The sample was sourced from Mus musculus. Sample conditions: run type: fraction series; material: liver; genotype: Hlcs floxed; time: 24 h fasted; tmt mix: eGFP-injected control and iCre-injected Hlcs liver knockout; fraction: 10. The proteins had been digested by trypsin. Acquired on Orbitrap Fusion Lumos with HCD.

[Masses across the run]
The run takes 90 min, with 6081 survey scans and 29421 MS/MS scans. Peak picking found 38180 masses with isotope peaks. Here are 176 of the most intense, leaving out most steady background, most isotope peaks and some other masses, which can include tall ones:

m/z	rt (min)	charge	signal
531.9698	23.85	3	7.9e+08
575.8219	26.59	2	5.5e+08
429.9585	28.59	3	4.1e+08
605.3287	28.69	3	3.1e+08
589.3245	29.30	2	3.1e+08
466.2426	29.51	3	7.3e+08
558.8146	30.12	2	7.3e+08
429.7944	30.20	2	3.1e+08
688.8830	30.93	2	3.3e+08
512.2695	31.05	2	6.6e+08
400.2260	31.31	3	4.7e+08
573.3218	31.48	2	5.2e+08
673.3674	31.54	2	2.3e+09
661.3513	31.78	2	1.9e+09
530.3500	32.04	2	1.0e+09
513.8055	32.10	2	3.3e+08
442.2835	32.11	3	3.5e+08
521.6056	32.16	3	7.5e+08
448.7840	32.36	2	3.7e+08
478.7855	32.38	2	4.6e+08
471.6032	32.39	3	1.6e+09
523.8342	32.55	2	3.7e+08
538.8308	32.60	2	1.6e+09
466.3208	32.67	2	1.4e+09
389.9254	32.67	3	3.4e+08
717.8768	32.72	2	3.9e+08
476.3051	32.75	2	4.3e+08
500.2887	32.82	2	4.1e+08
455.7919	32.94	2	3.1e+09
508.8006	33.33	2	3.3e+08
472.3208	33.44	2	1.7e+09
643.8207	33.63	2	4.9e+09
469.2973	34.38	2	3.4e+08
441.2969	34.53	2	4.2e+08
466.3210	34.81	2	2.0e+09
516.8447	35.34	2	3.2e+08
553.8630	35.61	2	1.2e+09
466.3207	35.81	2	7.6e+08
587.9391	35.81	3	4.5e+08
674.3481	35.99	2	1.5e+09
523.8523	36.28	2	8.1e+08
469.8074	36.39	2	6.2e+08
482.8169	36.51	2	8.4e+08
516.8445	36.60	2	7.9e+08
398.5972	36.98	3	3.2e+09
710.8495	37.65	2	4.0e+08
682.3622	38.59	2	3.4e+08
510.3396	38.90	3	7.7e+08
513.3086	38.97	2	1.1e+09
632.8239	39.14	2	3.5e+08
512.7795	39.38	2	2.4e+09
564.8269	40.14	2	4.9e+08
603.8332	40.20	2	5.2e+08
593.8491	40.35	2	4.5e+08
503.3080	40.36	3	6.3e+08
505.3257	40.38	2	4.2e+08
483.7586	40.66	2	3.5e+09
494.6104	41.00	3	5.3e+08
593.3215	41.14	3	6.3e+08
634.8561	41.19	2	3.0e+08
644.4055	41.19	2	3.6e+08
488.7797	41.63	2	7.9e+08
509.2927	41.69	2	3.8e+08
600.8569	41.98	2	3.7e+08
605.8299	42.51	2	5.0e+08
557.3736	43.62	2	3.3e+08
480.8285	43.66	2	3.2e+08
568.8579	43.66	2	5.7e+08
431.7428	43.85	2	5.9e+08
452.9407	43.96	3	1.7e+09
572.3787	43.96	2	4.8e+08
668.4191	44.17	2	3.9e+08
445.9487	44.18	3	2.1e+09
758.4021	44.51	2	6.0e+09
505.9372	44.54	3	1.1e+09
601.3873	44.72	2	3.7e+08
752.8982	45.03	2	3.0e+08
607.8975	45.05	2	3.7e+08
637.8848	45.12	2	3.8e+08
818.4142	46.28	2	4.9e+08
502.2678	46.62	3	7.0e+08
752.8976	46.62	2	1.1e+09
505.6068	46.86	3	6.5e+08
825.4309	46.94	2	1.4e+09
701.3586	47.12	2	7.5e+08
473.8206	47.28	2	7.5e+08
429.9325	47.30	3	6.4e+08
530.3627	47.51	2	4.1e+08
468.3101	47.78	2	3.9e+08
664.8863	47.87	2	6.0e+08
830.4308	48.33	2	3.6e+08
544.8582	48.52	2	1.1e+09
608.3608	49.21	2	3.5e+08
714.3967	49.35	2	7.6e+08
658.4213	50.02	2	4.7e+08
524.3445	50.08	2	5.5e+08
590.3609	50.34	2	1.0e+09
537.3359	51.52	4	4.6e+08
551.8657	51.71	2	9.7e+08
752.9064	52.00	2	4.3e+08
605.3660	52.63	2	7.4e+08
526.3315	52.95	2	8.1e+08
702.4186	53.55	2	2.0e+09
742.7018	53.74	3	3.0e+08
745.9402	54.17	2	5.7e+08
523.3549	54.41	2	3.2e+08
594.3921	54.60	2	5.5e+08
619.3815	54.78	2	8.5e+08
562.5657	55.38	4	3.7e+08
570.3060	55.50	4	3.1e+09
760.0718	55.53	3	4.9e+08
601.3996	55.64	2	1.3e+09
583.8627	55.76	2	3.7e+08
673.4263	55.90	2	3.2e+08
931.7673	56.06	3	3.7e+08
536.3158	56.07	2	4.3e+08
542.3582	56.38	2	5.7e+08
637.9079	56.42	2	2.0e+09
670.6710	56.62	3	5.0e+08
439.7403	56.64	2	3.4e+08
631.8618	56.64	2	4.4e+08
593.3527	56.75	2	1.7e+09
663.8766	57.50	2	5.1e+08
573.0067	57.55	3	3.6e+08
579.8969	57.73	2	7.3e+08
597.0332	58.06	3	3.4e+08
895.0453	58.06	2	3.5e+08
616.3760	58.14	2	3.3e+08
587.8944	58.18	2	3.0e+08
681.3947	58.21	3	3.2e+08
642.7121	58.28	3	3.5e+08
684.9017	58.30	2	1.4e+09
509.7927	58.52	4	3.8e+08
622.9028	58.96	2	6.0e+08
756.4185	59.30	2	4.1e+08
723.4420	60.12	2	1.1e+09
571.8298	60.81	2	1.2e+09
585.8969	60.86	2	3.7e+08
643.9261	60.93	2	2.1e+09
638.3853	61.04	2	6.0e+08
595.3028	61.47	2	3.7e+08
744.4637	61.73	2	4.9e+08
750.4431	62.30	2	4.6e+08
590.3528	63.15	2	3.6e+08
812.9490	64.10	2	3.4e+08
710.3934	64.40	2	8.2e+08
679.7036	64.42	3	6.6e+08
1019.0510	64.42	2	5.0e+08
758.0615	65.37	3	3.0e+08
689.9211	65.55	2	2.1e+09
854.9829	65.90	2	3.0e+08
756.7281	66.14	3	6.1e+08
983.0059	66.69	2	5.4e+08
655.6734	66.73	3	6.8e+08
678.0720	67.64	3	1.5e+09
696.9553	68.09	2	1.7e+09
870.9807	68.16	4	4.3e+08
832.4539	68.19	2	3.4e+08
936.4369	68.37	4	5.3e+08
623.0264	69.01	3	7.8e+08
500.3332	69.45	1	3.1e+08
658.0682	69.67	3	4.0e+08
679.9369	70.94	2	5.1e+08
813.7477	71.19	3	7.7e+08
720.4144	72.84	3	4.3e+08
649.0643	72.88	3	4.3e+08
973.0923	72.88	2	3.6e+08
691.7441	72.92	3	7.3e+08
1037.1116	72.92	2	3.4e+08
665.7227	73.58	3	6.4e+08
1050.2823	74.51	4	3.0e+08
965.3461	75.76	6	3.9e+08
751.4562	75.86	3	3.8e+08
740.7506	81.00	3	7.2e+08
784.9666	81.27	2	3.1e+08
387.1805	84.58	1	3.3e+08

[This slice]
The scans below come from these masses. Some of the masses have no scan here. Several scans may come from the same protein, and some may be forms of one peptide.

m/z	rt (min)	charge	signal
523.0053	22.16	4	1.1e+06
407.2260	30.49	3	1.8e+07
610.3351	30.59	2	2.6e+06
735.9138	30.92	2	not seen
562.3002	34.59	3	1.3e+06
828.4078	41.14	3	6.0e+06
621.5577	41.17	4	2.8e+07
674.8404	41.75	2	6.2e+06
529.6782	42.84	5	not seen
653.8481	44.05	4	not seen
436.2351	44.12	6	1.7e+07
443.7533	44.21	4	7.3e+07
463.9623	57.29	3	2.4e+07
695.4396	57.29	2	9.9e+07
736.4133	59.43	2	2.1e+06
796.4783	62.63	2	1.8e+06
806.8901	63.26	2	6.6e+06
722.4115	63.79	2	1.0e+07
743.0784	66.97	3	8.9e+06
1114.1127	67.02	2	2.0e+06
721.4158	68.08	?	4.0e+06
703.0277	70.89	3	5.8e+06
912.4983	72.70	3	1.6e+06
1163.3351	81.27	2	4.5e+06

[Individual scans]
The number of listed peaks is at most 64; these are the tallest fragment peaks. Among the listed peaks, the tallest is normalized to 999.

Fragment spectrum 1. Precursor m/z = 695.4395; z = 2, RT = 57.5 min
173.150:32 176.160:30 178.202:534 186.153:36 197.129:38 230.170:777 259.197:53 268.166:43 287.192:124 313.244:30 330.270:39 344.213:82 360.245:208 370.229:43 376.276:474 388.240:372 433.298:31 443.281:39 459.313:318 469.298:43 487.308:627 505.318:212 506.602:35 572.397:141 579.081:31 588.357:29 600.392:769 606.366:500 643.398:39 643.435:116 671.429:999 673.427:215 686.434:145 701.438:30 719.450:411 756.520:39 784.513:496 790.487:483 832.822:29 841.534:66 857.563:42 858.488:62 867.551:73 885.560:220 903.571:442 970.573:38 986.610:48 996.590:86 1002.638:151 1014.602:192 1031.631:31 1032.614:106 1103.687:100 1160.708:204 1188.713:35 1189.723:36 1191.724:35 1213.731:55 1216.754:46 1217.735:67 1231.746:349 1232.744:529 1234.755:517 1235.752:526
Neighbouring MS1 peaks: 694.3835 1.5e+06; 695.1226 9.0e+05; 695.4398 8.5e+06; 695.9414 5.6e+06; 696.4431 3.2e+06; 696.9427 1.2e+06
Candidates, best first: {"(tmt)-GTVLALTEK(tmt)": 0.99}
Protein: Thioredoxin domain-containing protein 5 (Txndc5, Q91W90)
Fragment matches:
| m/z | ion |
|---|---|
| 671.429 | b(5) |
| 230.170 | whole tag |
| 600.392 | b(4) |
| 487.308 | b(3) |
| 606.366 | y(3) |
| 784.513 | b(6) |
| 790.487 | y(5) |
| 376.276 | y(1) |
| 903.571 | y(6) |
| 719.450 | y(4) |
| 388.240 | b(2) |
| 459.313 | a(3) |
| 885.560 | b(7) |
| 505.318 | y(2) |
| 360.245 | a(2) |
| 1014.602 | b(8) |
| 1002.638 | y(7) |
| 686.434 | prec-H2O^2+ |
| 572.397 | a(4) |
| 287.192 | b(1) |
| 643.435 | a(5) |
| 1103.687 | y(8) |
| 996.590 | b(8)-H2O |
| 867.551 | b(7)-H2O |
| 259.197 | a(1) |
| 986.610 | a(8) |
| 370.229 | b(2)-H2O |
| 469.298 | b(3)-H2O |
| 857.563 | a(7) |
| 443.281 | y(6)-H2O^2+ |
| 756.520 | a(6) |
| 701.438 | y(4)-H2O |
| 588.357 | y(3)-H2O |

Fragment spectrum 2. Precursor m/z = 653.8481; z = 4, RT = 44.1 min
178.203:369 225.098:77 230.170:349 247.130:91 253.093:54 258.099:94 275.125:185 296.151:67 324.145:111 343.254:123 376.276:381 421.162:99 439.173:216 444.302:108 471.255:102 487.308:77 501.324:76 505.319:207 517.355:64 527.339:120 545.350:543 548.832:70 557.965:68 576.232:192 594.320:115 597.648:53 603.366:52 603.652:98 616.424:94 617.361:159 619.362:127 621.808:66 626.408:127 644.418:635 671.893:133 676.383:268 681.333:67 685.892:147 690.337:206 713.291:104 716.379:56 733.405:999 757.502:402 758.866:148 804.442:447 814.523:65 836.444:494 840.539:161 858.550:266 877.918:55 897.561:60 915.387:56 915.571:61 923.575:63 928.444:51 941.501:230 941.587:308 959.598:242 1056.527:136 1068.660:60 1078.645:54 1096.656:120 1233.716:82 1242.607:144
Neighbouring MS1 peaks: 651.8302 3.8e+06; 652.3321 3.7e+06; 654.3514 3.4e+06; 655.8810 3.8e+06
Candidates, best first: {"(tmt)-LTTVLTTHHHWDHAGGNEK(tmt)": 0.99}
Protein: Hydroxyacylglutathione hydrolase, mitochondrial (Hagh, Q99KB8)
Fragment matches:
| m/z | ion |
|---|---|
| 733.405 | y(5) |
| 644.418 | b(4) |
| 545.350 | b(3) |
| 836.444 | b(12)^2+ |
| 804.442 | y(6) |
| 757.502 | b(5) |
| 376.276 | y(1) |
| 230.170 | whole tag |
| 941.587 | b(7)-H2O |
| 676.383 | y(4) |
| 858.550 | b(6) |
| 959.598 | b(7) |
| 941.501 | y(7) |
| 439.173 | int(HWD) |
| 505.319 | y(2) |
| 690.337 | y(10)^2+ |
| 576.232 | int(HHWD) |
| 275.125 | int(HH) |
| 840.539 | b(6)-H2O |
| 617.361 | b(9)^2+ |
| 758.866 | y(11)^2+ |
| 685.892 | b(10)^2+ |
| 1242.607 | y(9) |
| 1056.527 | y(8) |
| 626.408 | b(4)-H2O |
| 619.362 | y(3) |
| 343.254 | b(1) |
| 527.339 | b(3)-H2O |
| 1096.656 | b(8) |
| 324.145 | int(HW) |
| 444.302 | b(2) |
| 471.255 | y(7)^2+ |
| 603.652 | b(13)^3+ |
| 616.424 | a(4) |
| 247.130 | int(HH-CO) |
| 1233.716 | b(9) |
| 225.098 | int(DH-CO) |
| 487.308 | y(2)-H2O |
| 548.832 | b(8)^2+ |
| 557.965 | b(12)^3+ |
| 296.151 | int(HW-CO) |
| 681.333 | y(10)-H2O^2+ |
| 621.808 | y(9)^2+ |
| 517.355 | a(3) |
| 1068.660 | a(8) |
| 716.379 | y(5)-NH3 |
| 877.918 | y(13)^2+ |
| 253.093 | int(DH) |
| 1078.645 | b(8)-H2O |
| 928.444 | y(14)^2+ |

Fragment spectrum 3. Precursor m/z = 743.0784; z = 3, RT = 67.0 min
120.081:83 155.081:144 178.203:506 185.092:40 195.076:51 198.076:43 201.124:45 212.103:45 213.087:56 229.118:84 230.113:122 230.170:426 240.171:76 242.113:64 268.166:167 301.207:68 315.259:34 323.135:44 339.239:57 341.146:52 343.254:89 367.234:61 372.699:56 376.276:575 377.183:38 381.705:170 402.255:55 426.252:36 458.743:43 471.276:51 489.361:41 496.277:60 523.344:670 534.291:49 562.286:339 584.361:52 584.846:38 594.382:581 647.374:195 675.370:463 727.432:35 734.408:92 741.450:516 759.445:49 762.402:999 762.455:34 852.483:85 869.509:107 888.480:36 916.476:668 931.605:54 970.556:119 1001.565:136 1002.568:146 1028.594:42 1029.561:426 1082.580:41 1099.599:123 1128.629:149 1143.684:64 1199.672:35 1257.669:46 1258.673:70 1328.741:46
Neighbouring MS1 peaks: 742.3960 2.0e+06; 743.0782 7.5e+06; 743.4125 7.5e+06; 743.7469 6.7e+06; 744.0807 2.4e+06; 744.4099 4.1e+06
Candidates, best first: {"(tmt)-ATC(cam)ISPGLVETQFAFK(tmt)": 0.99}
Protein: Dehydrogenase/reductase SDR family member 11 (Dhrs11, Q3U0B3)
Fragment matches:
| m/z | ion |
|---|---|
| 762.402 | b(5) |
| 523.344 | y(2) |
| 916.476 | b(7) |
| 594.382 | y(3) |
| 376.276 | y(1) |
| 741.450 | y(4) |
| 675.370 | b(4) |
| 230.170 | whole tag |
| 1029.561 | b(8) |
| 562.286 | b(3) |
| 647.374 | y(9)-H2O^2+ |
| 268.166 | int(PGL) |
| 1128.629 | b(9) |
| 1002.568 | a(8) M+1 |
| 155.081 | int(PG) |
| 1001.565 | a(8) |
| 1099.599 | y(7) |
| 230.113 | int(TQ) |
| 970.556 | y(6) |
| 869.509 | y(5) |
| 734.408 | a(5) |
| 852.483 | y(5)-NH3 |
| 229.118 | int(VE) |
| 120.081 | imm(F) |
| 1258.673 | b(10) M+1 |
| 301.207 | b(1) |
| 242.113 | int(SPG) |
| 367.234 | int(PGLV) |
| 496.277 | int(PGLVE) |
| 402.255 | b(2) |
| 534.291 | a(3) |
| 1257.669 | b(10) |
| 212.103 | int(TQ-H2O) |
| 201.124 | int(IS) |
| 1082.580 | y(7)-NH3 |
| 185.092 | int(SP) |
| 377.183 | int(TQF) |
| 888.480 | a(7) |

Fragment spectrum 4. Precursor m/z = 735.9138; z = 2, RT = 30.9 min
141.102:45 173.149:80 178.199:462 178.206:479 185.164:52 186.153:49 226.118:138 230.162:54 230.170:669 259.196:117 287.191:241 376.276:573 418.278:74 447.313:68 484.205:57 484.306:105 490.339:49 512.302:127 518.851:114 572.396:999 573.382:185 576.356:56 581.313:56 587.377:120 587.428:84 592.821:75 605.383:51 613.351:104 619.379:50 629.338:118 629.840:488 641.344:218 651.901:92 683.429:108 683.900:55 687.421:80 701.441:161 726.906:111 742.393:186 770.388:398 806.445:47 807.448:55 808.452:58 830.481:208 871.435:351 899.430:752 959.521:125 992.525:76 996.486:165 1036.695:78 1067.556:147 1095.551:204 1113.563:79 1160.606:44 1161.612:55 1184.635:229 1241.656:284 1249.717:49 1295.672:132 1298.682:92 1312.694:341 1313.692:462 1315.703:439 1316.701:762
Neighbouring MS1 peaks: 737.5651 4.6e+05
Candidates, best first: {"(tmt)-GPQEEEPVK(tmt)": 0.99}
Protein: SWI/SNF-related matrix-associated actin-dependent regulator of chromatin subfamily E member 1-related (Hmg20b, Q9Z104)
Fragment matches:
| m/z | ion |
|---|---|
| 572.396 | y(3) |
| 899.430 | b(6) |
| 230.170 | whole tag |
| 376.276 | y(1) |
| 770.388 | b(5) |
| 871.435 | a(6) |
| 287.191 | b(1) |
| 1184.635 | y(8) |
| 641.344 | b(4) |
| 830.481 | y(5) |
| 1095.551 | b(8) |
| 742.393 | a(5) |
| 996.486 | b(7) |
| 701.441 | y(4) |
| 1067.556 | a(8) |
| 512.302 | b(3) |
| 959.521 | y(6) |
| 259.196 | a(1) |
| 726.906 | prec-H2O^2+ |
| 683.429 | y(4)-H2O |
| 484.306 | a(3) |
| 613.351 | a(4) |
| 592.821 | y(8)^2+ |
| 484.205 | int(PQEE) |

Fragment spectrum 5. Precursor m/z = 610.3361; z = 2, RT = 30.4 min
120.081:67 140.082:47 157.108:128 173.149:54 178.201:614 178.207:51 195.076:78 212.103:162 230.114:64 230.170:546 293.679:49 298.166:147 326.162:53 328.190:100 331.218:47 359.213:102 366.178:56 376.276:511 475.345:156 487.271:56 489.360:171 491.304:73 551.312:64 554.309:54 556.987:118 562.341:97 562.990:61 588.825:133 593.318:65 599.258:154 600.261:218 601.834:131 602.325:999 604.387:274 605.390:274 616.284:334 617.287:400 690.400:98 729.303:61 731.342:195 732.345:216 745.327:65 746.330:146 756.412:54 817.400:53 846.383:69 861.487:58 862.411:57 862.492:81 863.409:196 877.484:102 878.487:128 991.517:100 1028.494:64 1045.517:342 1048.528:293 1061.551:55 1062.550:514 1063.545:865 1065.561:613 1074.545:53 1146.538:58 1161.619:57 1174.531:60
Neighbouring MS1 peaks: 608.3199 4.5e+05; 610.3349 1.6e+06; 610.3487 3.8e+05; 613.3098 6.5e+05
Candidates, best first: {"RWGTDEVK(tmt)": 0.99}
Protein: Annexin A4 (Anxa4, P97429)
Fragment matches:
| m/z | ion |
|---|---|
| 230.170 | whole tag |
| 376.276 | y(1) |
| 616.284 | b(5) |
| 604.387 | y(3) |
| 475.345 | y(2) |
| 599.258 | b(5)-NH3 |
| 877.484 | y(6) |
| 745.327 | b(6) |
| 326.162 | b(2)-NH3 |

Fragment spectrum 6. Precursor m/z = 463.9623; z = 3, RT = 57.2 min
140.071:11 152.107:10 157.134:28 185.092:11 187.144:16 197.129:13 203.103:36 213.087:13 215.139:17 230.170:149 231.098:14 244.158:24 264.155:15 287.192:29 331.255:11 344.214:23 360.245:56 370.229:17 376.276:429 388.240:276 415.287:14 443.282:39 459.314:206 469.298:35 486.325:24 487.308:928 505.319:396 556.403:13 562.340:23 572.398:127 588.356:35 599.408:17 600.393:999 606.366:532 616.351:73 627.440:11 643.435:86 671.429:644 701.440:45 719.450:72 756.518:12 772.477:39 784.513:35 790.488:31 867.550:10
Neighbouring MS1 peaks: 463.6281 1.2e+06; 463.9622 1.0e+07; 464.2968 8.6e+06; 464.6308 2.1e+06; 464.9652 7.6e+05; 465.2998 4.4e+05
The same neutral mass as scan 1, at another charge and at about the same time. Shared peaks include scan 1's b(4), b(5), b(6), y(1), y(2), y(3), y(4) and y(5).
Candidates, best first: {"(tmt)-GTVLALTEK(tmt)": 0.99}
Protein: Thioredoxin domain-containing protein 5 (Txndc5, Q91W90)
Fragment matches:
| m/z | ion |
|---|---|
| 600.393 | b(4) |
| 487.308 | b(3) |
| 671.429 | b(5) |
| 606.366 | y(3) |
| 376.276 | y(1) |
| 505.319 | y(2) |
| 388.240 | b(2) |
| 459.314 | a(3) |
| 230.170 | whole tag |
| 572.398 | a(4) |
| 643.435 | a(5) |
| 719.450 | y(4) |
| 360.245 | a(2) |
| 701.440 | y(4)-H2O |
| 772.477 | y(5)-H2O |
| 443.282 | y(6)-H2O^2+ |
| 203.103 | int(TE-CO) |
| 469.298 | b(3)-H2O |
| 784.513 | b(6) |
| 588.356 | y(3)-H2O |
| 790.488 | y(5) |
| 287.192 | b(1) |
| 244.158 | y(2)-H2O^2+ |
| 370.229 | b(2)-H2O |
| 215.139 | int(LT) |
| 187.144 | int(LT-CO) |
| 231.098 | int(TE) |
| 213.087 | int(TE-H2O) |
| 197.129 | int(LT-H2O) |
| 756.518 | a(6) |
| 867.550 | b(7)-H2O |

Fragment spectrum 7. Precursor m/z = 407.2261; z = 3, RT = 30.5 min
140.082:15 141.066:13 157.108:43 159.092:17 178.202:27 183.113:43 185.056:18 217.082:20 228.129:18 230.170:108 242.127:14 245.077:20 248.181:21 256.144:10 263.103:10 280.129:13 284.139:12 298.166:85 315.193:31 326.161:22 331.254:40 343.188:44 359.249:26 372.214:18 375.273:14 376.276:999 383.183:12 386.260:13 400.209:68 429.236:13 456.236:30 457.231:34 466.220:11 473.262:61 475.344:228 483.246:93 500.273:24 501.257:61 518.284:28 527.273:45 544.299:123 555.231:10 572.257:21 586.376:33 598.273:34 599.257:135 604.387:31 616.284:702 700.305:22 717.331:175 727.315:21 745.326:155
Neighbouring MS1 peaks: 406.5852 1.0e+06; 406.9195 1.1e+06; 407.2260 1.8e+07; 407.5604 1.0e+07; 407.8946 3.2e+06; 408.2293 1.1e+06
Same neutral mass as scan 5, in a different charge state and at about the same time. The peaks in common include scan 5's b(5), b(6), y(1), y(2) and y(3).
Candidates, best first: {"RWGTDEVK(tmt)": 0.99}
Protein: Annexin A4 (Anxa4, P97429)
Fragment matches:
| m/z | ion |
|---|---|
| 376.276 | y(1) |
| 616.284 | b(5) |
| 475.344 | y(2) |
| 717.331 | a(6) |
| 745.326 | b(6) |
| 599.257 | b(5)-NH3 |
| 230.170 | whole tag |
| 483.246 | b(4)-H2O |
| 400.209 | b(3) |
| 501.257 | b(4) |
| 473.262 | a(4) |
| 343.188 | b(2) |
| 598.273 | b(5)-H2O |
| 586.376 | y(3)-H2O |
| 604.387 | y(3) |
| 315.193 | a(2) |
| 359.249 | y(1)-NH3 |
| 326.161 | b(2)-NH3 |
| 727.315 | b(6)-H2O |
| 245.077 | int(DE) |
| 217.082 | int(TD) |
| 372.214 | a(3) |
| 159.092 | imm(W) |
| 242.127 | b(4)-H2O^2+ |
| 383.183 | b(3)-NH3 |

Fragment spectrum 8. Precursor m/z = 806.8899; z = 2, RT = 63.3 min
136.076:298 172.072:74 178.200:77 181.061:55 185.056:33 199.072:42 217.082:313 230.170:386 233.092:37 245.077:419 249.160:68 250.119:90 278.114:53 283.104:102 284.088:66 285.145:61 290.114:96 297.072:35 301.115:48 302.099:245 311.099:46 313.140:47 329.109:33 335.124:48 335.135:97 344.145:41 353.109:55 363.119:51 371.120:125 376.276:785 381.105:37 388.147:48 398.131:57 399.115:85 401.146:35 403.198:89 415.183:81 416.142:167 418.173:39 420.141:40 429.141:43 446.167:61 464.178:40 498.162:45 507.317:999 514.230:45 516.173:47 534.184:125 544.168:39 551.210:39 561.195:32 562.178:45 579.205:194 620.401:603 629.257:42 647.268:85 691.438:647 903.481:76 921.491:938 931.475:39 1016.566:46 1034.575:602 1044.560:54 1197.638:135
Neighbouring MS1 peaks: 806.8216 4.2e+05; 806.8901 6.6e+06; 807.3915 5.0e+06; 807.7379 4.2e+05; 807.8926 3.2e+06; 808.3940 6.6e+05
Candidates, best first: {"DEGNYLDDALMK(tmt)": 0.99}
Protein: Annexin A4 (Anxa4, P97429)
Fragment matches:
| m/z | ion |
|---|---|
| 507.317 | y(2) |
| 921.491 | y(6) |
| 376.276 | y(1) |
| 691.438 | y(4) |
| 620.401 | y(3) |
| 1034.575 | y(7) |
| 245.077 | b(2) |
| 230.170 | whole tag |
| 217.082 | a(2) |
| 136.076 | imm(Y) |
| 302.099 | b(3) |
| 579.205 | b(5) |
| 416.142 | b(4) |
| 1197.638 | y(8) |
| 283.104 | int(EGN-H2O) |
| 335.135 | int(GNY) |
| 250.119 | int(NY-CO) |
| 399.115 | b(4)-NH3 |
| 415.183 | int(LDDA) |
| 903.481 | y(6)-H2O |
| 172.072 | int(GN) |
| 284.088 | b(3)-H2O |
| 398.131 | b(4)-H2O |
| 278.114 | int(NY) |
| 301.115 | int(EGN) |
| 388.147 | a(4) |
| 1016.566 | y(7)-H2O |
| 562.178 | b(5)-NH3 |
| 344.145 | int(LDD) |
| 464.178 | int(EGNY) |
| 551.210 | a(5) |
| 561.195 | b(5)-H2O |

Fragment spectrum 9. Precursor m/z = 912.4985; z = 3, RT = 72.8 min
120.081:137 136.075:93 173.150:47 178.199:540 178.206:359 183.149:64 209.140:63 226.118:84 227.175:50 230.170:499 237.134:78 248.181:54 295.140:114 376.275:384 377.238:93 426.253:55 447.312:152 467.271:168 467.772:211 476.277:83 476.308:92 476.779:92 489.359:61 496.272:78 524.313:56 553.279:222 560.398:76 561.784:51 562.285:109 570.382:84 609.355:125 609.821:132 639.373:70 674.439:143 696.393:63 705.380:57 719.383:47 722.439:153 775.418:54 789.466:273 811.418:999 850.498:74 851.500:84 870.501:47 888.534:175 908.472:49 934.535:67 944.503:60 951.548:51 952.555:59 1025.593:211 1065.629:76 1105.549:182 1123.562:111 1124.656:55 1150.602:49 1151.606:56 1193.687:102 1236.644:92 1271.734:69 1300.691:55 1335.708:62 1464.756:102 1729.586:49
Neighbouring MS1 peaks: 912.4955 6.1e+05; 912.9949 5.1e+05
Candidates, best first: {"(tmt)-FVYGDPQSLVEFVHVDNLAK(tmt)": 0.99}
Protein: Short-chain dehydrogenase/reductase family 42E member 1 (Sdr42e1, Q9D665)
Fragment matches:
| m/z | ion |
|---|---|
| 811.418 | b(5) |
| 230.170 | whole tag |
| 376.275 | y(1) |
| 789.466 | y(5) |
| 1025.593 | y(7) |
| 1105.549 | b(8)-H2O |
| 888.534 | y(6) |
| 447.312 | y(2) |
| 674.439 | y(4) |
| 120.081 | imm(F) |
| 1123.562 | b(8) |
| 1464.756 | b(11) |
| 136.075 | imm(Y) |
| 377.238 | b(1) |
| 1236.644 | b(9) |
| 476.308 | b(2) |
| 226.118 | int(PQ) |
| 237.134 | int(VH) |
| 560.398 | y(3) |
| 639.373 | b(3) |
| 1271.734 | y(9) |
| 696.393 | b(4) |
| 209.140 | int(VH-CO) |
| 1335.708 | b(10) |
| 1124.656 | y(8) |
| 908.472 | b(6) |

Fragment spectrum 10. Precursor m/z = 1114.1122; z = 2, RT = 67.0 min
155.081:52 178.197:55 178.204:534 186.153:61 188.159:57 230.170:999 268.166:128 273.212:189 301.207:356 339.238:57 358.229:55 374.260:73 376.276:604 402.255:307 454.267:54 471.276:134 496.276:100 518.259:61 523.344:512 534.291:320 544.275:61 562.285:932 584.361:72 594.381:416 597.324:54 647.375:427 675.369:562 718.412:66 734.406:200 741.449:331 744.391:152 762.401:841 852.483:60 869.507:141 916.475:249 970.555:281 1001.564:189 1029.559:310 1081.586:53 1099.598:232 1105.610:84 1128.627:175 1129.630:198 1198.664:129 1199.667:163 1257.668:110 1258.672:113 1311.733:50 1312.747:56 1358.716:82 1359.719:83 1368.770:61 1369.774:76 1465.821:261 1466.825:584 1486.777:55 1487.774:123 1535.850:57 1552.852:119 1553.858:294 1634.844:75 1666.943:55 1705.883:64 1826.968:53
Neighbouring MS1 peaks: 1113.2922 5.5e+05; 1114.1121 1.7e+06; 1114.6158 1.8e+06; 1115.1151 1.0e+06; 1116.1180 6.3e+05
Same neutral mass as scan 3, at another charge and at about the same time. Shared peaks include that scan's b(10), y(1), y(2), y(3), y(4), y(5), y(6) and y(7).
Candidates, best first: {"(tmt)-ATC(cam)ISPGLVETQFAFK(tmt)": 0.99}
Protein: Dehydrogenase/reductase SDR family member 11 (Dhrs11, Q3U0B3)
Fragment matches:
| m/z | ion |
|---|---|
| 230.170 | whole tag |
| 562.285 | b(3) |
| 762.401 | b(5) |
| 376.276 | y(1) |
| 675.369 | b(4) |
| 523.344 | y(2) |
| 647.375 | y(9)-H2O^2+ |
| 594.381 | y(3) |
| 301.207 | b(1) |
| 741.449 | y(4) |
| 534.291 | a(3) |
| 1029.559 | b(8) |
| 402.255 | b(2) |
| 970.555 | y(6) |
| 1465.821 | y(11) |
| 916.475 | b(7) |
| 1099.598 | y(7) |
| 734.406 | a(5) |
| 1129.630 | b(9) M+1 |
| 1001.564 | a(8) |
| 273.212 | a(1) |
| 1128.627 | b(9) |
| 1199.667 | y(8) M+1 |
| 744.391 | b(5)-H2O |
| 869.507 | y(5) |
| 1198.664 | y(8) |
| 268.166 | int(PGL) |
| 1552.852 | y(12) |
| 1258.672 | b(10) M+1 |
| 1257.668 | b(10) |
| 496.276 | int(PGLVE) |
| 1359.719 | b(11) M+1 |
| 1358.716 | b(11) |
| 1369.774 | y(10) M+1 |
| 374.260 | a(2) |
| 1368.770 | y(10) |
| 544.275 | b(3)-H2O |
| 852.483 | y(5)-NH3 |
| 1486.777 | b(12) |
| 597.324 | int(PGLVET) |
| 1081.586 | y(7)-H2O |
| 155.081 | int(PG) |

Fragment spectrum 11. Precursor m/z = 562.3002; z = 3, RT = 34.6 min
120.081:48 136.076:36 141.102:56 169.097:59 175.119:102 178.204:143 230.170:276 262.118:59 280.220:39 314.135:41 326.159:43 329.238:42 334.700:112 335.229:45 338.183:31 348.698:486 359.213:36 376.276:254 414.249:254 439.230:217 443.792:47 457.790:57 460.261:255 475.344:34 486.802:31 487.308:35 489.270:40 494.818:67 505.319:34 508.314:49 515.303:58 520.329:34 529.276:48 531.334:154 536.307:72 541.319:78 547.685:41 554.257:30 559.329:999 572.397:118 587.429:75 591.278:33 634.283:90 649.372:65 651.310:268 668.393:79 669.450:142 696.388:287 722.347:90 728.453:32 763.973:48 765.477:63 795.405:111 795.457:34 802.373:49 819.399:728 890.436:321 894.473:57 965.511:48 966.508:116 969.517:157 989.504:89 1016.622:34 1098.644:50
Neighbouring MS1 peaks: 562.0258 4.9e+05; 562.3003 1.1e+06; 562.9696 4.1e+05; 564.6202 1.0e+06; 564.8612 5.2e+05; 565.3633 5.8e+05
Candidates, best first: {"(tmt)-ETVHVAPAPDTYR": 0.99}
Protein: Ethanolamine-phosphate phospho-lyase (Etnppl, Q8BWU8)
Fragment matches:
| m/z | ion |
|---|---|
| 559.329 | b(3) |
| 819.399 | y(7) |
| 348.698 | b(4)^2+ |
| 890.436 | y(8) |
| 696.388 | b(4) |
| 230.170 | whole tag |
| 651.310 | y(5) |
| 460.261 | b(2) |
| 439.230 | y(3) |
| 531.334 | a(3) |
| 175.119 | y(1) |
| 722.347 | y(6) |
| 634.283 | y(5)-NH3 |
| 989.504 | y(9) |
| 668.393 | a(4) |
| 541.319 | b(3)-H2O |
| 169.097 | int(AP) |
| 141.102 | int(AP-CO) |
| 802.373 | y(7)-NH3 |
| 326.159 | y(5)^2+ |
| 314.135 | int(PDT) |
| 359.213 | b(1) |
| 136.076 | imm(Y) |
| 795.457 | b(5) |
| 338.183 | y(2) |
| 554.257 | y(4) |

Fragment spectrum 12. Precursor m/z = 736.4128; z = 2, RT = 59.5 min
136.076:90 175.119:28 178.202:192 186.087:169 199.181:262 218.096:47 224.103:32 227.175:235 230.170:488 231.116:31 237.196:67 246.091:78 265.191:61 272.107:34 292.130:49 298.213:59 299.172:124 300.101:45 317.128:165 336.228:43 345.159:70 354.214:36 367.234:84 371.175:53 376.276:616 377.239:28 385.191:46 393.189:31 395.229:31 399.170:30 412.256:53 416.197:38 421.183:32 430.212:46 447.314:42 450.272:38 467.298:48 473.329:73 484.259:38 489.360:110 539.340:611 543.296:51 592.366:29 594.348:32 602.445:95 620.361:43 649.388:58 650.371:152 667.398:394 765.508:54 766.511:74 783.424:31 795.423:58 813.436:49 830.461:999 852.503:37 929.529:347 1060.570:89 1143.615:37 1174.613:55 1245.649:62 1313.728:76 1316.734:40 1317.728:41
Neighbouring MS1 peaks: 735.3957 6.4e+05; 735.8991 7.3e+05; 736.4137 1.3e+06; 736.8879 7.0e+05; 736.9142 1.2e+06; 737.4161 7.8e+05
Candidates, best first: {"LLANMVYQYK(tmt)": 0.99}
Protein: Proteasome subunit beta type-5 (Psmb5, O55234)
Fragment matches:
| m/z | ion |
|---|---|
| 830.461 | y(4) |
| 376.276 | y(1) |
| 539.340 | y(2) |
| 230.170 | whole tag |
| 667.398 | y(3) |
| 929.529 | y(5) |
| 199.181 | a(2) |
| 227.175 | b(2) |
| 186.087 | int(AN) |
| 317.128 | int(ANM) |
| 650.371 | y(3)-NH3 |
| 299.172 | int(LAN) |
| 136.076 | imm(Y) |
| 1060.570 | y(6) |
| 246.091 | int(NM) |
| 345.159 | int(NMV) |
| 1245.649 | y(8) |
| 298.213 | b(3) |
| 649.388 | y(3)-H2O |
| 1174.613 | y(7) |
| 412.256 | b(4) |
| 543.296 | b(5) |
| 813.436 | y(4)-NH3 |
| 292.130 | int(YQ) |
| 218.096 | int(NM-CO) |
| 430.212 | int(LANM) |
| 416.197 | int(ANMV) |
| 231.116 | int(MV) |
| 395.229 | b(4)-NH3 |

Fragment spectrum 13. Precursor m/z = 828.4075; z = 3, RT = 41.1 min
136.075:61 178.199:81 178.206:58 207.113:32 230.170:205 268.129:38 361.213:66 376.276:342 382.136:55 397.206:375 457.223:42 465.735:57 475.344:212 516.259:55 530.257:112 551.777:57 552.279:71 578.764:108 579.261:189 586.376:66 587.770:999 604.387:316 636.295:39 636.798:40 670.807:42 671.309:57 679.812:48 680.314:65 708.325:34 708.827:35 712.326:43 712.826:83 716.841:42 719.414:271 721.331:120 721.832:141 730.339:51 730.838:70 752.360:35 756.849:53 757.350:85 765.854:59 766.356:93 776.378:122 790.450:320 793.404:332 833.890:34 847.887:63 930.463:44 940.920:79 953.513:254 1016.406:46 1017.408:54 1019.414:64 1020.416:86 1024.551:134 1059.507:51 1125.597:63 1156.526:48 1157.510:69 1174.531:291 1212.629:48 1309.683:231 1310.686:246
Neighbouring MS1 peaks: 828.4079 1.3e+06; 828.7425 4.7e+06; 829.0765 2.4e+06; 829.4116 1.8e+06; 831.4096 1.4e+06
Candidates, best first: {"(tmt)-YREDHEDPSTAYADEVK(tmt)": 0.99}
Protein: Ethanolamine-phosphate phospho-lyase (Etnppl, Q8BWU8)
Fragment matches:
| m/z | ion |
|---|---|
| 587.770 | b(7)^2+ |
| 397.206 | b(4)^2+ |
| 376.276 | y(1) |
| 793.404 | b(4) |
| 790.450 | y(5) |
| 604.387 | y(3) |
| 1174.531 | b(7) |
| 719.414 | y(4) |
| 953.513 | y(6) |
| 1310.686 | y(10) M+1 |
| 1309.683 | y(10) |
| 475.344 | y(2) |
| 230.170 | whole tag |
| 579.261 | b(7)-NH3^2+ |
| 721.832 | b(10)-H2O^2+ M+1 |
| 1024.551 | y(7) |
| 776.378 | b(4)-NH3 |
| 721.331 | b(10)-H2O^2+ |
| 530.257 | b(6)^2+ |
| 578.764 | b(7)-H2O^2+ |
| 766.356 | b(11)^2+ M+1 |
| 757.350 | b(11)-H2O^2+ M+1 |
| 730.838 | b(10)^2+ M+1 |
| 1157.510 | b(7)-NH3 |
| 586.376 | y(3)-H2O |
| 680.314 | b(9)^2+ M+1 |
| 1125.597 | y(8) |
| 136.075 | imm(Y) |
| 765.854 | b(11)^2+ |
| 671.309 | b(9)-H2O^2+ M+1 |
| 465.735 | b(5)^2+ |
| 382.136 | int(EDH) |
| 756.849 | b(11)-H2O^2+ |
| 730.339 | b(10)^2+ |
| 1059.507 | b(6) |
| 1212.629 | y(9) |
| 679.812 | b(9)^2+ |
| 1156.526 | b(7)-H2O |
| 930.463 | b(5) |
| 457.223 | b(5)-NH3^2+ |
| 670.807 | b(9)-H2O^2+ |
| 636.798 | b(8)^2+ M+1 |
| 636.295 | b(8)^2+ |

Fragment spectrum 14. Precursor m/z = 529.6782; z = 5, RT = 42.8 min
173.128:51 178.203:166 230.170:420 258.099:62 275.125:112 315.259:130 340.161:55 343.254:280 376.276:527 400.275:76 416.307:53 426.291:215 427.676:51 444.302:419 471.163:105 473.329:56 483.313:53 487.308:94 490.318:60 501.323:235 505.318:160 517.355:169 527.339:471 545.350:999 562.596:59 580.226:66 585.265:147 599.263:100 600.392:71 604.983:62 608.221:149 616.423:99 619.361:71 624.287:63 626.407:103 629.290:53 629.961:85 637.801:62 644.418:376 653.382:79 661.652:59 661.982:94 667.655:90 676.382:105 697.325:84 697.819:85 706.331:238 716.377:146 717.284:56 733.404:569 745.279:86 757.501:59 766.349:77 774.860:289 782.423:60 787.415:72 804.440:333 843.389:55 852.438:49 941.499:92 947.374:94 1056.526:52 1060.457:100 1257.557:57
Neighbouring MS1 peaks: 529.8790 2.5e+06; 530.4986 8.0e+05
Against scan 2, this peptide measures about 31.99 Da heavier. The peaks in common include that scan's y(1), y(2), y(3), y(4), y(5), y(6), y(7) and y(8). Shifted by that mass, divided by the ion's charge: scan 2's b(12)^2+ to 852.438, y(9)^2+ to 637.801, y(10)^2+ to 706.331, y(11)^2+ to 774.860.
Candidates, best first: {"(tmt)-LTTVLTTHHHW(diox)DHAGGNEK(tmt)": 0.90}
Protein: Hydroxyacylglutathione hydrolase, mitochondrial (Hagh, Q99KB8)
Fragment matches:
| m/z | ion |
|---|---|
| 545.350 | b(3) |
| 733.404 | y(5) |
| 376.276 | y(1) |
| 527.339 | b(3)-H2O |
| 230.170 | whole tag |
| 444.302 | b(2) |
| 644.418 | b(4) |
| 804.440 | y(6) |
| 774.860 | y(11)^2+ |
| 343.254 | b(1) |
| 706.331 | y(10)^2+ |
| 426.291 | b(2)-H2O |
| 517.355 | a(3) |
| 505.318 | y(2) |
| 608.221 | int(HHW(diox)D) |
| 716.377 | y(5)-NH3 |
| 315.259 | a(1) |
| 275.125 | int(HH) |
| 471.163 | int(HW(diox)D) |
| 676.382 | y(4) |
| 626.407 | b(4)-H2O |
| 616.423 | a(4) |
| 487.308 | y(2)-H2O |
| 941.499 | y(7) |
| 667.655 | y(15)^3+ |
| 629.961 | y(14)^3+ |
| 697.819 | y(10)-NH3^2+ |
| 697.325 | y(10)-H2O^2+ |
| 766.349 | y(11)-NH3^2+ |
| 787.415 | y(6)-NH3 |
| 619.361 | y(3) |
| 637.801 | y(9)^2+ |
| 757.501 | b(5) |
| 562.596 | y(12)^3+ |
| 1257.557 | y(9)-NH3 |
| 843.389 | y(12)^2+ |
| 340.161 | int(TTH) |
| 416.307 | a(2) |
| 629.290 | y(9)-NH3^2+ |
| 1056.526 | y(8) |
| 852.438 | b(12)^2+ |

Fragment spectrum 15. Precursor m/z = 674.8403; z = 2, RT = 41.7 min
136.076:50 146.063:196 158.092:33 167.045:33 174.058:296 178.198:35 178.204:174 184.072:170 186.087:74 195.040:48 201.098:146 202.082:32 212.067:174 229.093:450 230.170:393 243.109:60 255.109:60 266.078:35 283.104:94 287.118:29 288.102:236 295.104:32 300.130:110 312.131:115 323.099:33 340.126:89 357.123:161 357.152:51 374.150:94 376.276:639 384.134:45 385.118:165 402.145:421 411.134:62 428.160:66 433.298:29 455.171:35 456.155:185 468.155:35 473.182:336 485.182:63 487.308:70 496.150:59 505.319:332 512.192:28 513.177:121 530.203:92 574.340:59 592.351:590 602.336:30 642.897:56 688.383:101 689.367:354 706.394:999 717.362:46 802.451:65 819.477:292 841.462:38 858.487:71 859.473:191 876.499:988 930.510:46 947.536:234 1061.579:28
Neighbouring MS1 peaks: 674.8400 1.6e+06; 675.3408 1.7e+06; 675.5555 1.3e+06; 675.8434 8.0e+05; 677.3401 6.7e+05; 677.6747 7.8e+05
Candidates, best first: {"(ac)-MNNAGLNSEK(tmt)": 0.99}
Protein: Bleomycin hydrolase (Blmh, Q8R016)
Fragment matches:
| m/z | ion |
|---|---|
| 706.394 | y(4) |
| 876.499 | y(6) |
| 376.276 | y(1) |
| 592.351 | y(3) |
| 229.093 | int(NN) |
| 402.145 | b(3) |
| 230.170 | whole tag |
| 689.367 | y(4)-NH3 |
| 473.182 | b(4) |
| 505.319 | y(2) |
| 174.058 | b(1) |
| 819.477 | y(5) |
| 288.102 | b(2) |
| 947.536 | y(7) |
| 146.063 | a(1) |
| 859.473 | y(6)-NH3 |
| 456.155 | b(4)-NH3 |
| 184.072 | int(NS-H2O) |
| 385.118 | b(3)-NH3 |
| 201.098 | int(NN-CO) |
| 513.177 | b(5)-NH3 |
| 300.130 | int(NNA) |
| 688.383 | y(4)-H2O |
| 374.150 | a(3) |
| 530.203 | b(5) |
| 186.087 | int(NA) |
| 858.487 | y(6)-H2O |
| 487.308 | y(2)-H2O |
| 802.451 | y(5)-NH3 |
| 243.109 | int(NAG) |
| 574.340 | y(3)-H2O |
| 357.152 | int(NNAG) |
| 930.510 | y(7)-NH3 |
| 384.134 | b(3)-H2O |
| 455.171 | b(4)-H2O |
| 158.092 | int(NA-CO) |
| 202.082 | int(NS) |
| 1061.579 | y(8) |
| 512.192 | b(5)-H2O |

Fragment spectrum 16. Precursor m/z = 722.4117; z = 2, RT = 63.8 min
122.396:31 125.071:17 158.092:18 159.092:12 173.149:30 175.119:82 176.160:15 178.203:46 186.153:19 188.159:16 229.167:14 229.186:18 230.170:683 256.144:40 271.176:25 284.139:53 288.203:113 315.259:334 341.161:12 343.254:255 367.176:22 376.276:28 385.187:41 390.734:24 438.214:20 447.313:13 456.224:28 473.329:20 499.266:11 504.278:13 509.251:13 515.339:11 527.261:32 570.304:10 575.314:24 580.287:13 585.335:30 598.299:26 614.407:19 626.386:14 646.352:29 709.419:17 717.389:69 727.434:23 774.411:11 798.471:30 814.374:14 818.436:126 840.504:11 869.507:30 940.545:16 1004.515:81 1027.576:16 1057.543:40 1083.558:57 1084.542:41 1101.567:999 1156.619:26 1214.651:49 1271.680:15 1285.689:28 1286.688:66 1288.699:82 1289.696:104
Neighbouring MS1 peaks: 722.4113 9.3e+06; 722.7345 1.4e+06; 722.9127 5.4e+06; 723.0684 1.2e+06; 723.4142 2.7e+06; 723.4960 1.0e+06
Candidates, best first: {"(tmt)-IPWTAAASELR": 0.99}
Protein: SRA stem-loop-interacting RNA-binding protein, mitochondrial (Slirp, Q9D8T7)
Fragment matches:
| m/z | ion |
|---|---|
| 1101.567 | y(10) |
| 230.170 | whole tag |
| 315.259 | a(1) |
| 343.254 | b(1) |
| 818.436 | y(8) |
| 288.203 | y(2) |
| 175.119 | y(1) |
| 1004.515 | y(9) |
| 717.389 | y(7) |
| 1083.558 | y(10)-H2O |
| 284.139 | int(PW) |
| 385.187 | int(PWT) |
| 1084.542 | y(10)-NH3 |
| 256.144 | int(PW-CO) |
| 527.261 | int(PWTAA) |
| 798.471 | b(5) |
| 869.507 | b(6) |
| 646.352 | y(6) |
| 456.224 | int(PWTA) |
| 1156.619 | b(9) |
| 598.299 | int(PWTAAA) |
| 271.176 | y(2)-NH3 |
| 575.314 | y(5) |
| 727.434 | b(4) |
| 367.176 | int(PWT-H2O) |
| 158.092 | y(1)-NH3 |
| 709.419 | b(4)-H2O |
| 940.545 | b(7) |
| 1027.576 | b(8) |
| 626.386 | b(3) |
| 504.278 | y(4) |
| 159.092 | imm(W) |

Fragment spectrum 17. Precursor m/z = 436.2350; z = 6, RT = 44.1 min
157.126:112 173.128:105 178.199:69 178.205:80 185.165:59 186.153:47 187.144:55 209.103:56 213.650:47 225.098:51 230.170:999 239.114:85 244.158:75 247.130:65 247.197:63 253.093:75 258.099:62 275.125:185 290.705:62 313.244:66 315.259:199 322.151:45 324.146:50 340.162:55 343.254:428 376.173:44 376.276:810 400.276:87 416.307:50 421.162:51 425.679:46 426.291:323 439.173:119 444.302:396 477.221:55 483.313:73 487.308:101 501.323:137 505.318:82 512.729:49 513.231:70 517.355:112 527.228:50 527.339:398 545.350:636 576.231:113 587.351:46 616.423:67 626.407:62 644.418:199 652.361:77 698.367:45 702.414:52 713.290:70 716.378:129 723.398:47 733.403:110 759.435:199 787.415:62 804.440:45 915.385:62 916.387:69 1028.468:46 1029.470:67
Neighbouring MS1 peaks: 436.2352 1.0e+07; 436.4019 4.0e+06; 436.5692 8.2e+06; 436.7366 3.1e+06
The same neutral mass as scan 2, in a different charge state and at about the same time. The peaks in common include that scan's b(1), b(2), b(3), b(4), y(1), y(2), y(5) and y(6).
Candidates, best first: {"(tmt)-LTTVLTTHHHWDHAGGNEK(tmt)": 0.90}
Protein: Hydroxyacylglutathione hydrolase, mitochondrial (Hagh, Q99KB8)
Fragment matches:
| m/z | ion |
|---|---|
| 230.170 | whole tag |
| 376.276 | y(1) |
| 545.350 | b(3) |
| 343.254 | b(1) |
| 527.339 | b(3)-H2O |
| 444.302 | b(2) |
| 426.291 | b(2)-H2O |
| 644.418 | b(4) |
| 315.259 | a(1) |
| 275.125 | int(HH) |
| 716.378 | y(5)-NH3 |
| 439.173 | int(HWD) |
| 576.231 | int(HHWD) |
| 517.355 | a(3) |
| 733.403 | y(5) |
| 487.308 | y(2)-H2O |
| 239.114 | int(TH) |
| 505.318 | y(2) |
| 244.158 | y(2)-H2O^2+ |
| 253.093 | int(DH) |
| 513.231 | int(THHH) |
| 616.423 | a(4) |
| 247.130 | int(HH-CO) |
| 626.407 | b(4)-H2O |
| 787.415 | y(6)-NH3 |
| 209.103 | int(HA) |
| 477.221 | int(TTHH) |
| 340.162 | int(TTH) |
| 225.098 | int(DH-CO) |
| 324.146 | int(HW) |
| 416.307 | a(2) |
| 322.151 | int(TTH-H2O) |
| 804.440 | y(6) |
| 376.173 | int(THH) |

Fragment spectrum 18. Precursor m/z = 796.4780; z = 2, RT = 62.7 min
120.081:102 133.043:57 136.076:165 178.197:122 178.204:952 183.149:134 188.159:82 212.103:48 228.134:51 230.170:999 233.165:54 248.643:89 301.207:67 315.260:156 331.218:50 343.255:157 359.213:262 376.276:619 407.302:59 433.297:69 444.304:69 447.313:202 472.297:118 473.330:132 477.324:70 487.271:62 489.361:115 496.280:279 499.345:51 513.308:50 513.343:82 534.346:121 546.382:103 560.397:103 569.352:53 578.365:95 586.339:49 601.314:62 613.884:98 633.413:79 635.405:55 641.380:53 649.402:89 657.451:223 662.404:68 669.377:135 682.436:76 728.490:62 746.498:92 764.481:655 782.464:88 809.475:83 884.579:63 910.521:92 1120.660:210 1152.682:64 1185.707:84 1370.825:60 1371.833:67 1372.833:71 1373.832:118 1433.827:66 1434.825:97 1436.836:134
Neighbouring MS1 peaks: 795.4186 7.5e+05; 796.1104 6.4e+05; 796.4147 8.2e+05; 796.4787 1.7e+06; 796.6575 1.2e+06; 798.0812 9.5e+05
Candidates, best first: {"(tmt)-ELPLTFGAGTK(tmt)": 0.50, "(tmt)-EIPLTFGAGTK(tmt)": 0.50}
The sequence fits with Ile and with Leu.
Protein: Ig kappa chain V-III region PC 7175 (P01671)
Fragment matches (best match):
| m/z | ion |
|---|---|
| 230.170 | whole tag |
| 376.276 | y(1) |
| 359.213 | b(1) |
| 1120.660 | y(9) |
| 534.346 | y(3) |
| 472.297 | b(2) |
| 120.081 | imm(F) |
| 910.521 | y(7) |
| 809.475 | y(6) |
| 682.436 | b(4) |
| 477.324 | y(2) |
| 444.304 | a(2) |
| 662.404 | y(5) |
| 569.352 | b(3) |
| 331.218 | a(1) |

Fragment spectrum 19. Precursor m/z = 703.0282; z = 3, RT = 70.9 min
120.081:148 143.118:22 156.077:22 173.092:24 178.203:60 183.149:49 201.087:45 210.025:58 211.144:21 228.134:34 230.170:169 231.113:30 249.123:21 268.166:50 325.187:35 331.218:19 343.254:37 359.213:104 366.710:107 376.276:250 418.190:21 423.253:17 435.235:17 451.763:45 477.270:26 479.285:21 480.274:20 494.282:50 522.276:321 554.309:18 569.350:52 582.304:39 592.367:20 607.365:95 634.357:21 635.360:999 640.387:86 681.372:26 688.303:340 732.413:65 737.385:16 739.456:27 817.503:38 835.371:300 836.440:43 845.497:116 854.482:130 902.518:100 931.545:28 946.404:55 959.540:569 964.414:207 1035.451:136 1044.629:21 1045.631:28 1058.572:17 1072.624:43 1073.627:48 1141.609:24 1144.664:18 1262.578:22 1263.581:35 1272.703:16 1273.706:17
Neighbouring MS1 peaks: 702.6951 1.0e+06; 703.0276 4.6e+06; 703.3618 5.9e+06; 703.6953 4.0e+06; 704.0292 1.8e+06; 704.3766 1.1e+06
Candidates, best first: unknown

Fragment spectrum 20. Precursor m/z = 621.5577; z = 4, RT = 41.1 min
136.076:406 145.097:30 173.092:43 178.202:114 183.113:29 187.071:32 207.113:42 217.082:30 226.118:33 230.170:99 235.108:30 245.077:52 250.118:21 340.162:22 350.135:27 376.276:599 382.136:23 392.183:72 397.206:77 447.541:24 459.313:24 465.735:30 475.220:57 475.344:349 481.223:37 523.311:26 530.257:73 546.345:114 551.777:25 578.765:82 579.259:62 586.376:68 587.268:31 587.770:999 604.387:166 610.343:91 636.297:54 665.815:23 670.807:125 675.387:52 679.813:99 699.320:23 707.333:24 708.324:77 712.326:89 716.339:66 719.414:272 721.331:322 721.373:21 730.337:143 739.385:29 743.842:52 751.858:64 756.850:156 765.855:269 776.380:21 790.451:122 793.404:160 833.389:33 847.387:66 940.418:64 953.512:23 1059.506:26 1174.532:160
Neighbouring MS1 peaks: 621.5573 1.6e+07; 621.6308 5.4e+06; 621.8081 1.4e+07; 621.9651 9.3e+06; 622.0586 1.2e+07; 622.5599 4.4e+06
Same neutral mass as scan 13, in a different charge state and at about the same time. Shared peaks include that scan's b(10)^2+, b(11)^2+, y(1), y(2), y(3), y(4), y(5) and y(6).
Candidates, best first: {"(tmt)-YREDHEDPSTAYADEVK(tmt)": 0.99}
Protein: Ethanolamine-phosphate phospho-lyase (Etnppl, Q8BWU8)
Fragment matches:
| m/z | ion |
|---|---|
| 587.770 | b(7)^2+ |
| 376.276 | y(1) |
| 136.076 | imm(Y) |
| 475.344 | y(2) |
| 721.331 | b(10)-H2O^2+ |
| 719.414 | y(4) |
| 765.855 | b(11)^2+ |
| 604.387 | y(3) |
| 793.404 | b(4) |
| 1174.532 | b(7) |
| 756.850 | b(11)-H2O^2+ |
| 730.337 | b(10)^2+ |
| 670.807 | b(9)-H2O^2+ |
| 790.451 | y(5) |
| 230.170 | whole tag |
| 679.813 | b(9)^2+ |
| 578.765 | b(7)-H2O^2+ |
| 397.206 | b(4)^2+ |
| 530.257 | b(6)^2+ |
| 392.183 | b(7)^3+ |
| 586.376 | y(3)-H2O |
| 847.387 | b(12)^2+ |
| 940.418 | b(14)^2+ |
| 579.259 | b(7)-NH3^2+ |
| 636.297 | b(8)^2+ |
| 245.077 | int(ED) |
| 173.092 | int(TA) |
| 207.113 | int(AY-CO) |
| 187.071 | int(AD) |
| 465.735 | b(5)^2+ |
| 235.108 | int(AY) |
| 217.082 | int(ED-CO) |
| 145.097 | int(TA-CO) |
| 350.135 | int(YAD) |
| 1059.506 | b(6) |
| 953.512 | y(6) |
| 382.136 | int(EDH) |
| 776.380 | b(4)-NH3 |

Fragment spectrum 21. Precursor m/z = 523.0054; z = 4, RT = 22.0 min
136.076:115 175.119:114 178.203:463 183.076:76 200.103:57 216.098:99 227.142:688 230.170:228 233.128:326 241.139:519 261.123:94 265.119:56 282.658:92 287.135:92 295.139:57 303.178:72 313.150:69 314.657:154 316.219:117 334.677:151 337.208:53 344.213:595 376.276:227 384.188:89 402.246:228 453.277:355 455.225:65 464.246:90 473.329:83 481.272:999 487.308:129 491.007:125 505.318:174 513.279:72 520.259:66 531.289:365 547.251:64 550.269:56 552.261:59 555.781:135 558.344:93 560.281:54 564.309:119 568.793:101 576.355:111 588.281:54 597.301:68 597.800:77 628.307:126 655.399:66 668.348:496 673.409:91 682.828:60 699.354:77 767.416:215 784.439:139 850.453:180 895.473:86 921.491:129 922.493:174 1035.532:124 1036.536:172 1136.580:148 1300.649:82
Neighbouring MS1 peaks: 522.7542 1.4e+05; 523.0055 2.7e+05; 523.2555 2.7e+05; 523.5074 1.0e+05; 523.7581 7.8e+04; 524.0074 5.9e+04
Candidates, best first: {"(tmt)-NHM(ox)PYTDAMIHEVQR selected as M+2": 0.99}
Protein: Cytochrome P450 2C39 (Cyp2c39, P56656)
Fragment matches:
| m/z | ion |
|---|---|
| 481.272 | b(2) |
| 344.213 | b(1) |
| 241.139 | b(2)^2+ |
| 668.348 | y(5) |
| 531.289 | y(4) |
| 453.277 | a(2) |
| 233.128 | int(PY-CO) |
| 402.246 | y(3) |
| 230.170 | whole tag |
| 314.657 | b(3)^2+ |
| 334.677 | y(5)^2+ |
| 628.307 | b(3) |
| 564.309 | b(3)-CH4SO |
| 316.219 | a(1) |
| 136.076 | imm(Y) |
| 175.119 | y(1) |
| 261.123 | int(PY) |
| 464.246 | b(2)-NH3 |
| 303.178 | y(2) |
| 513.279 | y(4)-H2O |
| 265.119 | int(YT) |

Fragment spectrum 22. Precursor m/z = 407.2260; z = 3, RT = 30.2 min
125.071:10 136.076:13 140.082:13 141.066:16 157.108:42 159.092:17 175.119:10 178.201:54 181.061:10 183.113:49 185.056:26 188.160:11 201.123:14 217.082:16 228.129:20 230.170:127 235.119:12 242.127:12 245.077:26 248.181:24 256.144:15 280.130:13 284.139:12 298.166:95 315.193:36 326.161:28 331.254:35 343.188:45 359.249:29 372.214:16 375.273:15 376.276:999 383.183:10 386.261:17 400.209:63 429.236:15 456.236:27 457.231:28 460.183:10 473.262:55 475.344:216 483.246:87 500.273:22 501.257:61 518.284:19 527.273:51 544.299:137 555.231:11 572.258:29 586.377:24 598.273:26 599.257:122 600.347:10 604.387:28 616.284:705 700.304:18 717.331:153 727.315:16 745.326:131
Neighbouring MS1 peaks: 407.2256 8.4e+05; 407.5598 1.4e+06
The same precursor as scan 7 and at about the same time. The peaks in common include that scan's b(2), b(3), b(4), b(5), b(6), y(1), y(2) and y(3).
Candidates, best first: {"RWGTDEVK(tmt)": 0.99}
Protein: Annexin A4 (Anxa4, P97429)
Fragment matches:
| m/z | ion |
|---|---|
| 376.276 | y(1) |
| 616.284 | b(5) |
| 475.344 | y(2) |
| 717.331 | a(6) |
| 745.326 | b(6) |
| 230.170 | whole tag |
| 599.257 | b(5)-NH3 |
| 483.246 | b(4)-H2O |
| 400.209 | b(3) |
| 501.257 | b(4) |
| 473.262 | a(4) |
| 343.188 | b(2) |
| 315.193 | a(2) |
| 359.249 | y(1)-NH3 |
| 604.387 | y(3) |
| 326.161 | b(2)-NH3 |
| 598.273 | b(5)-H2O |
| 245.077 | int(DE) |
| 586.377 | y(3)-H2O |
| 159.092 | imm(W) |
| 727.315 | b(6)-H2O |
| 372.214 | a(3) |
| 217.082 | int(TD) |
| 242.127 | b(4)-H2O^2+ |
| 383.183 | b(3)-NH3 |
| 460.183 | int(WGTD) |

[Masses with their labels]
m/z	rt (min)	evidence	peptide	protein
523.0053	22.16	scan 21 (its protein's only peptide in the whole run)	(tmt)-NHM(ox)PYTDAMIHEVQR selected as M+2	Cyp2c39 (rests on one peptide)
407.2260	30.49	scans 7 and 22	RWGTDEVK(tmt)	Anxa4
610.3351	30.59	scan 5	RWGTDEVK(tmt)	Anxa4
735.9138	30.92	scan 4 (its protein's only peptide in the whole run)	(tmt)-GPQEEEPVK(tmt)	Hmg20b (rests on one peptide)
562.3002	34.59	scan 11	(tmt)-ETVHVAPAPDTYR	Etnppl
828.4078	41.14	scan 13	(tmt)-YREDHEDPSTAYADEVK(tmt)	Etnppl
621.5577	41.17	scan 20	(tmt)-YREDHEDPSTAYADEVK(tmt)	Etnppl
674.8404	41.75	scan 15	(ac)-MNNAGLNSEK(tmt)	Blmh
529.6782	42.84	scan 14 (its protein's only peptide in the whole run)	(tmt)-LTTVLTTHHHW(diox)DHAGGNEK(tmt)	Hagh (rests on one peptide)
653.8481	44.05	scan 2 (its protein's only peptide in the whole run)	(tmt)-LTTVLTTHHHWDHAGGNEK(tmt)	Hagh (rests on one peptide)
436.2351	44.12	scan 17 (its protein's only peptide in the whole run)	(tmt)-LTTVLTTHHHWDHAGGNEK(tmt)	Hagh (rests on one peptide)
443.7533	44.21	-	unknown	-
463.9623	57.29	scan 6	(tmt)-GTVLALTEK(tmt)	Txndc5
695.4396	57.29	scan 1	(tmt)-GTVLALTEK(tmt)	Txndc5
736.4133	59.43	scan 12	LLANMVYQYK(tmt)	Psmb5
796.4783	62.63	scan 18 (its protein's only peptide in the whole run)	(tmt)-ELPLTFGAGTK(tmt) (I or L uncertain)	Ig kappa chain V-III region PC 7175 (P01671) (rests on one peptide)
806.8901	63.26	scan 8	DEGNYLDDALMK(tmt)	Anxa4
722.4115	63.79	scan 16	(tmt)-IPWTAAASELR	Slirp
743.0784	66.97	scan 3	(tmt)-ATC(cam)ISPGLVETQFAFK(tmt)	Dhrs11
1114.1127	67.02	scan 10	(tmt)-ATC(cam)ISPGLVETQFAFK(tmt)	Dhrs11
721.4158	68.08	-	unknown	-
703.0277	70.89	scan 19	unknown	-
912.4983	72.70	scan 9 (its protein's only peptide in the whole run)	(tmt)-FVYGDPQSLVEFVHVDNLAK(tmt)	Sdr42e1 (rests on one peptide)
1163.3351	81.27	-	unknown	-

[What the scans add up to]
- Scans 5, 7, 8 and 22: 2 peptides of Annexin A4 (Anxa4, P97429). These scans cover residues 161-172 and 185-192 of its 319 residues.
- Scans 11, 13 and 20: 2 peptides of Ethanolamine-phosphate phospho-lyase (Etnppl, Q8BWU8). These scans cover residues 163-175 and 178-194 of its 499 residues.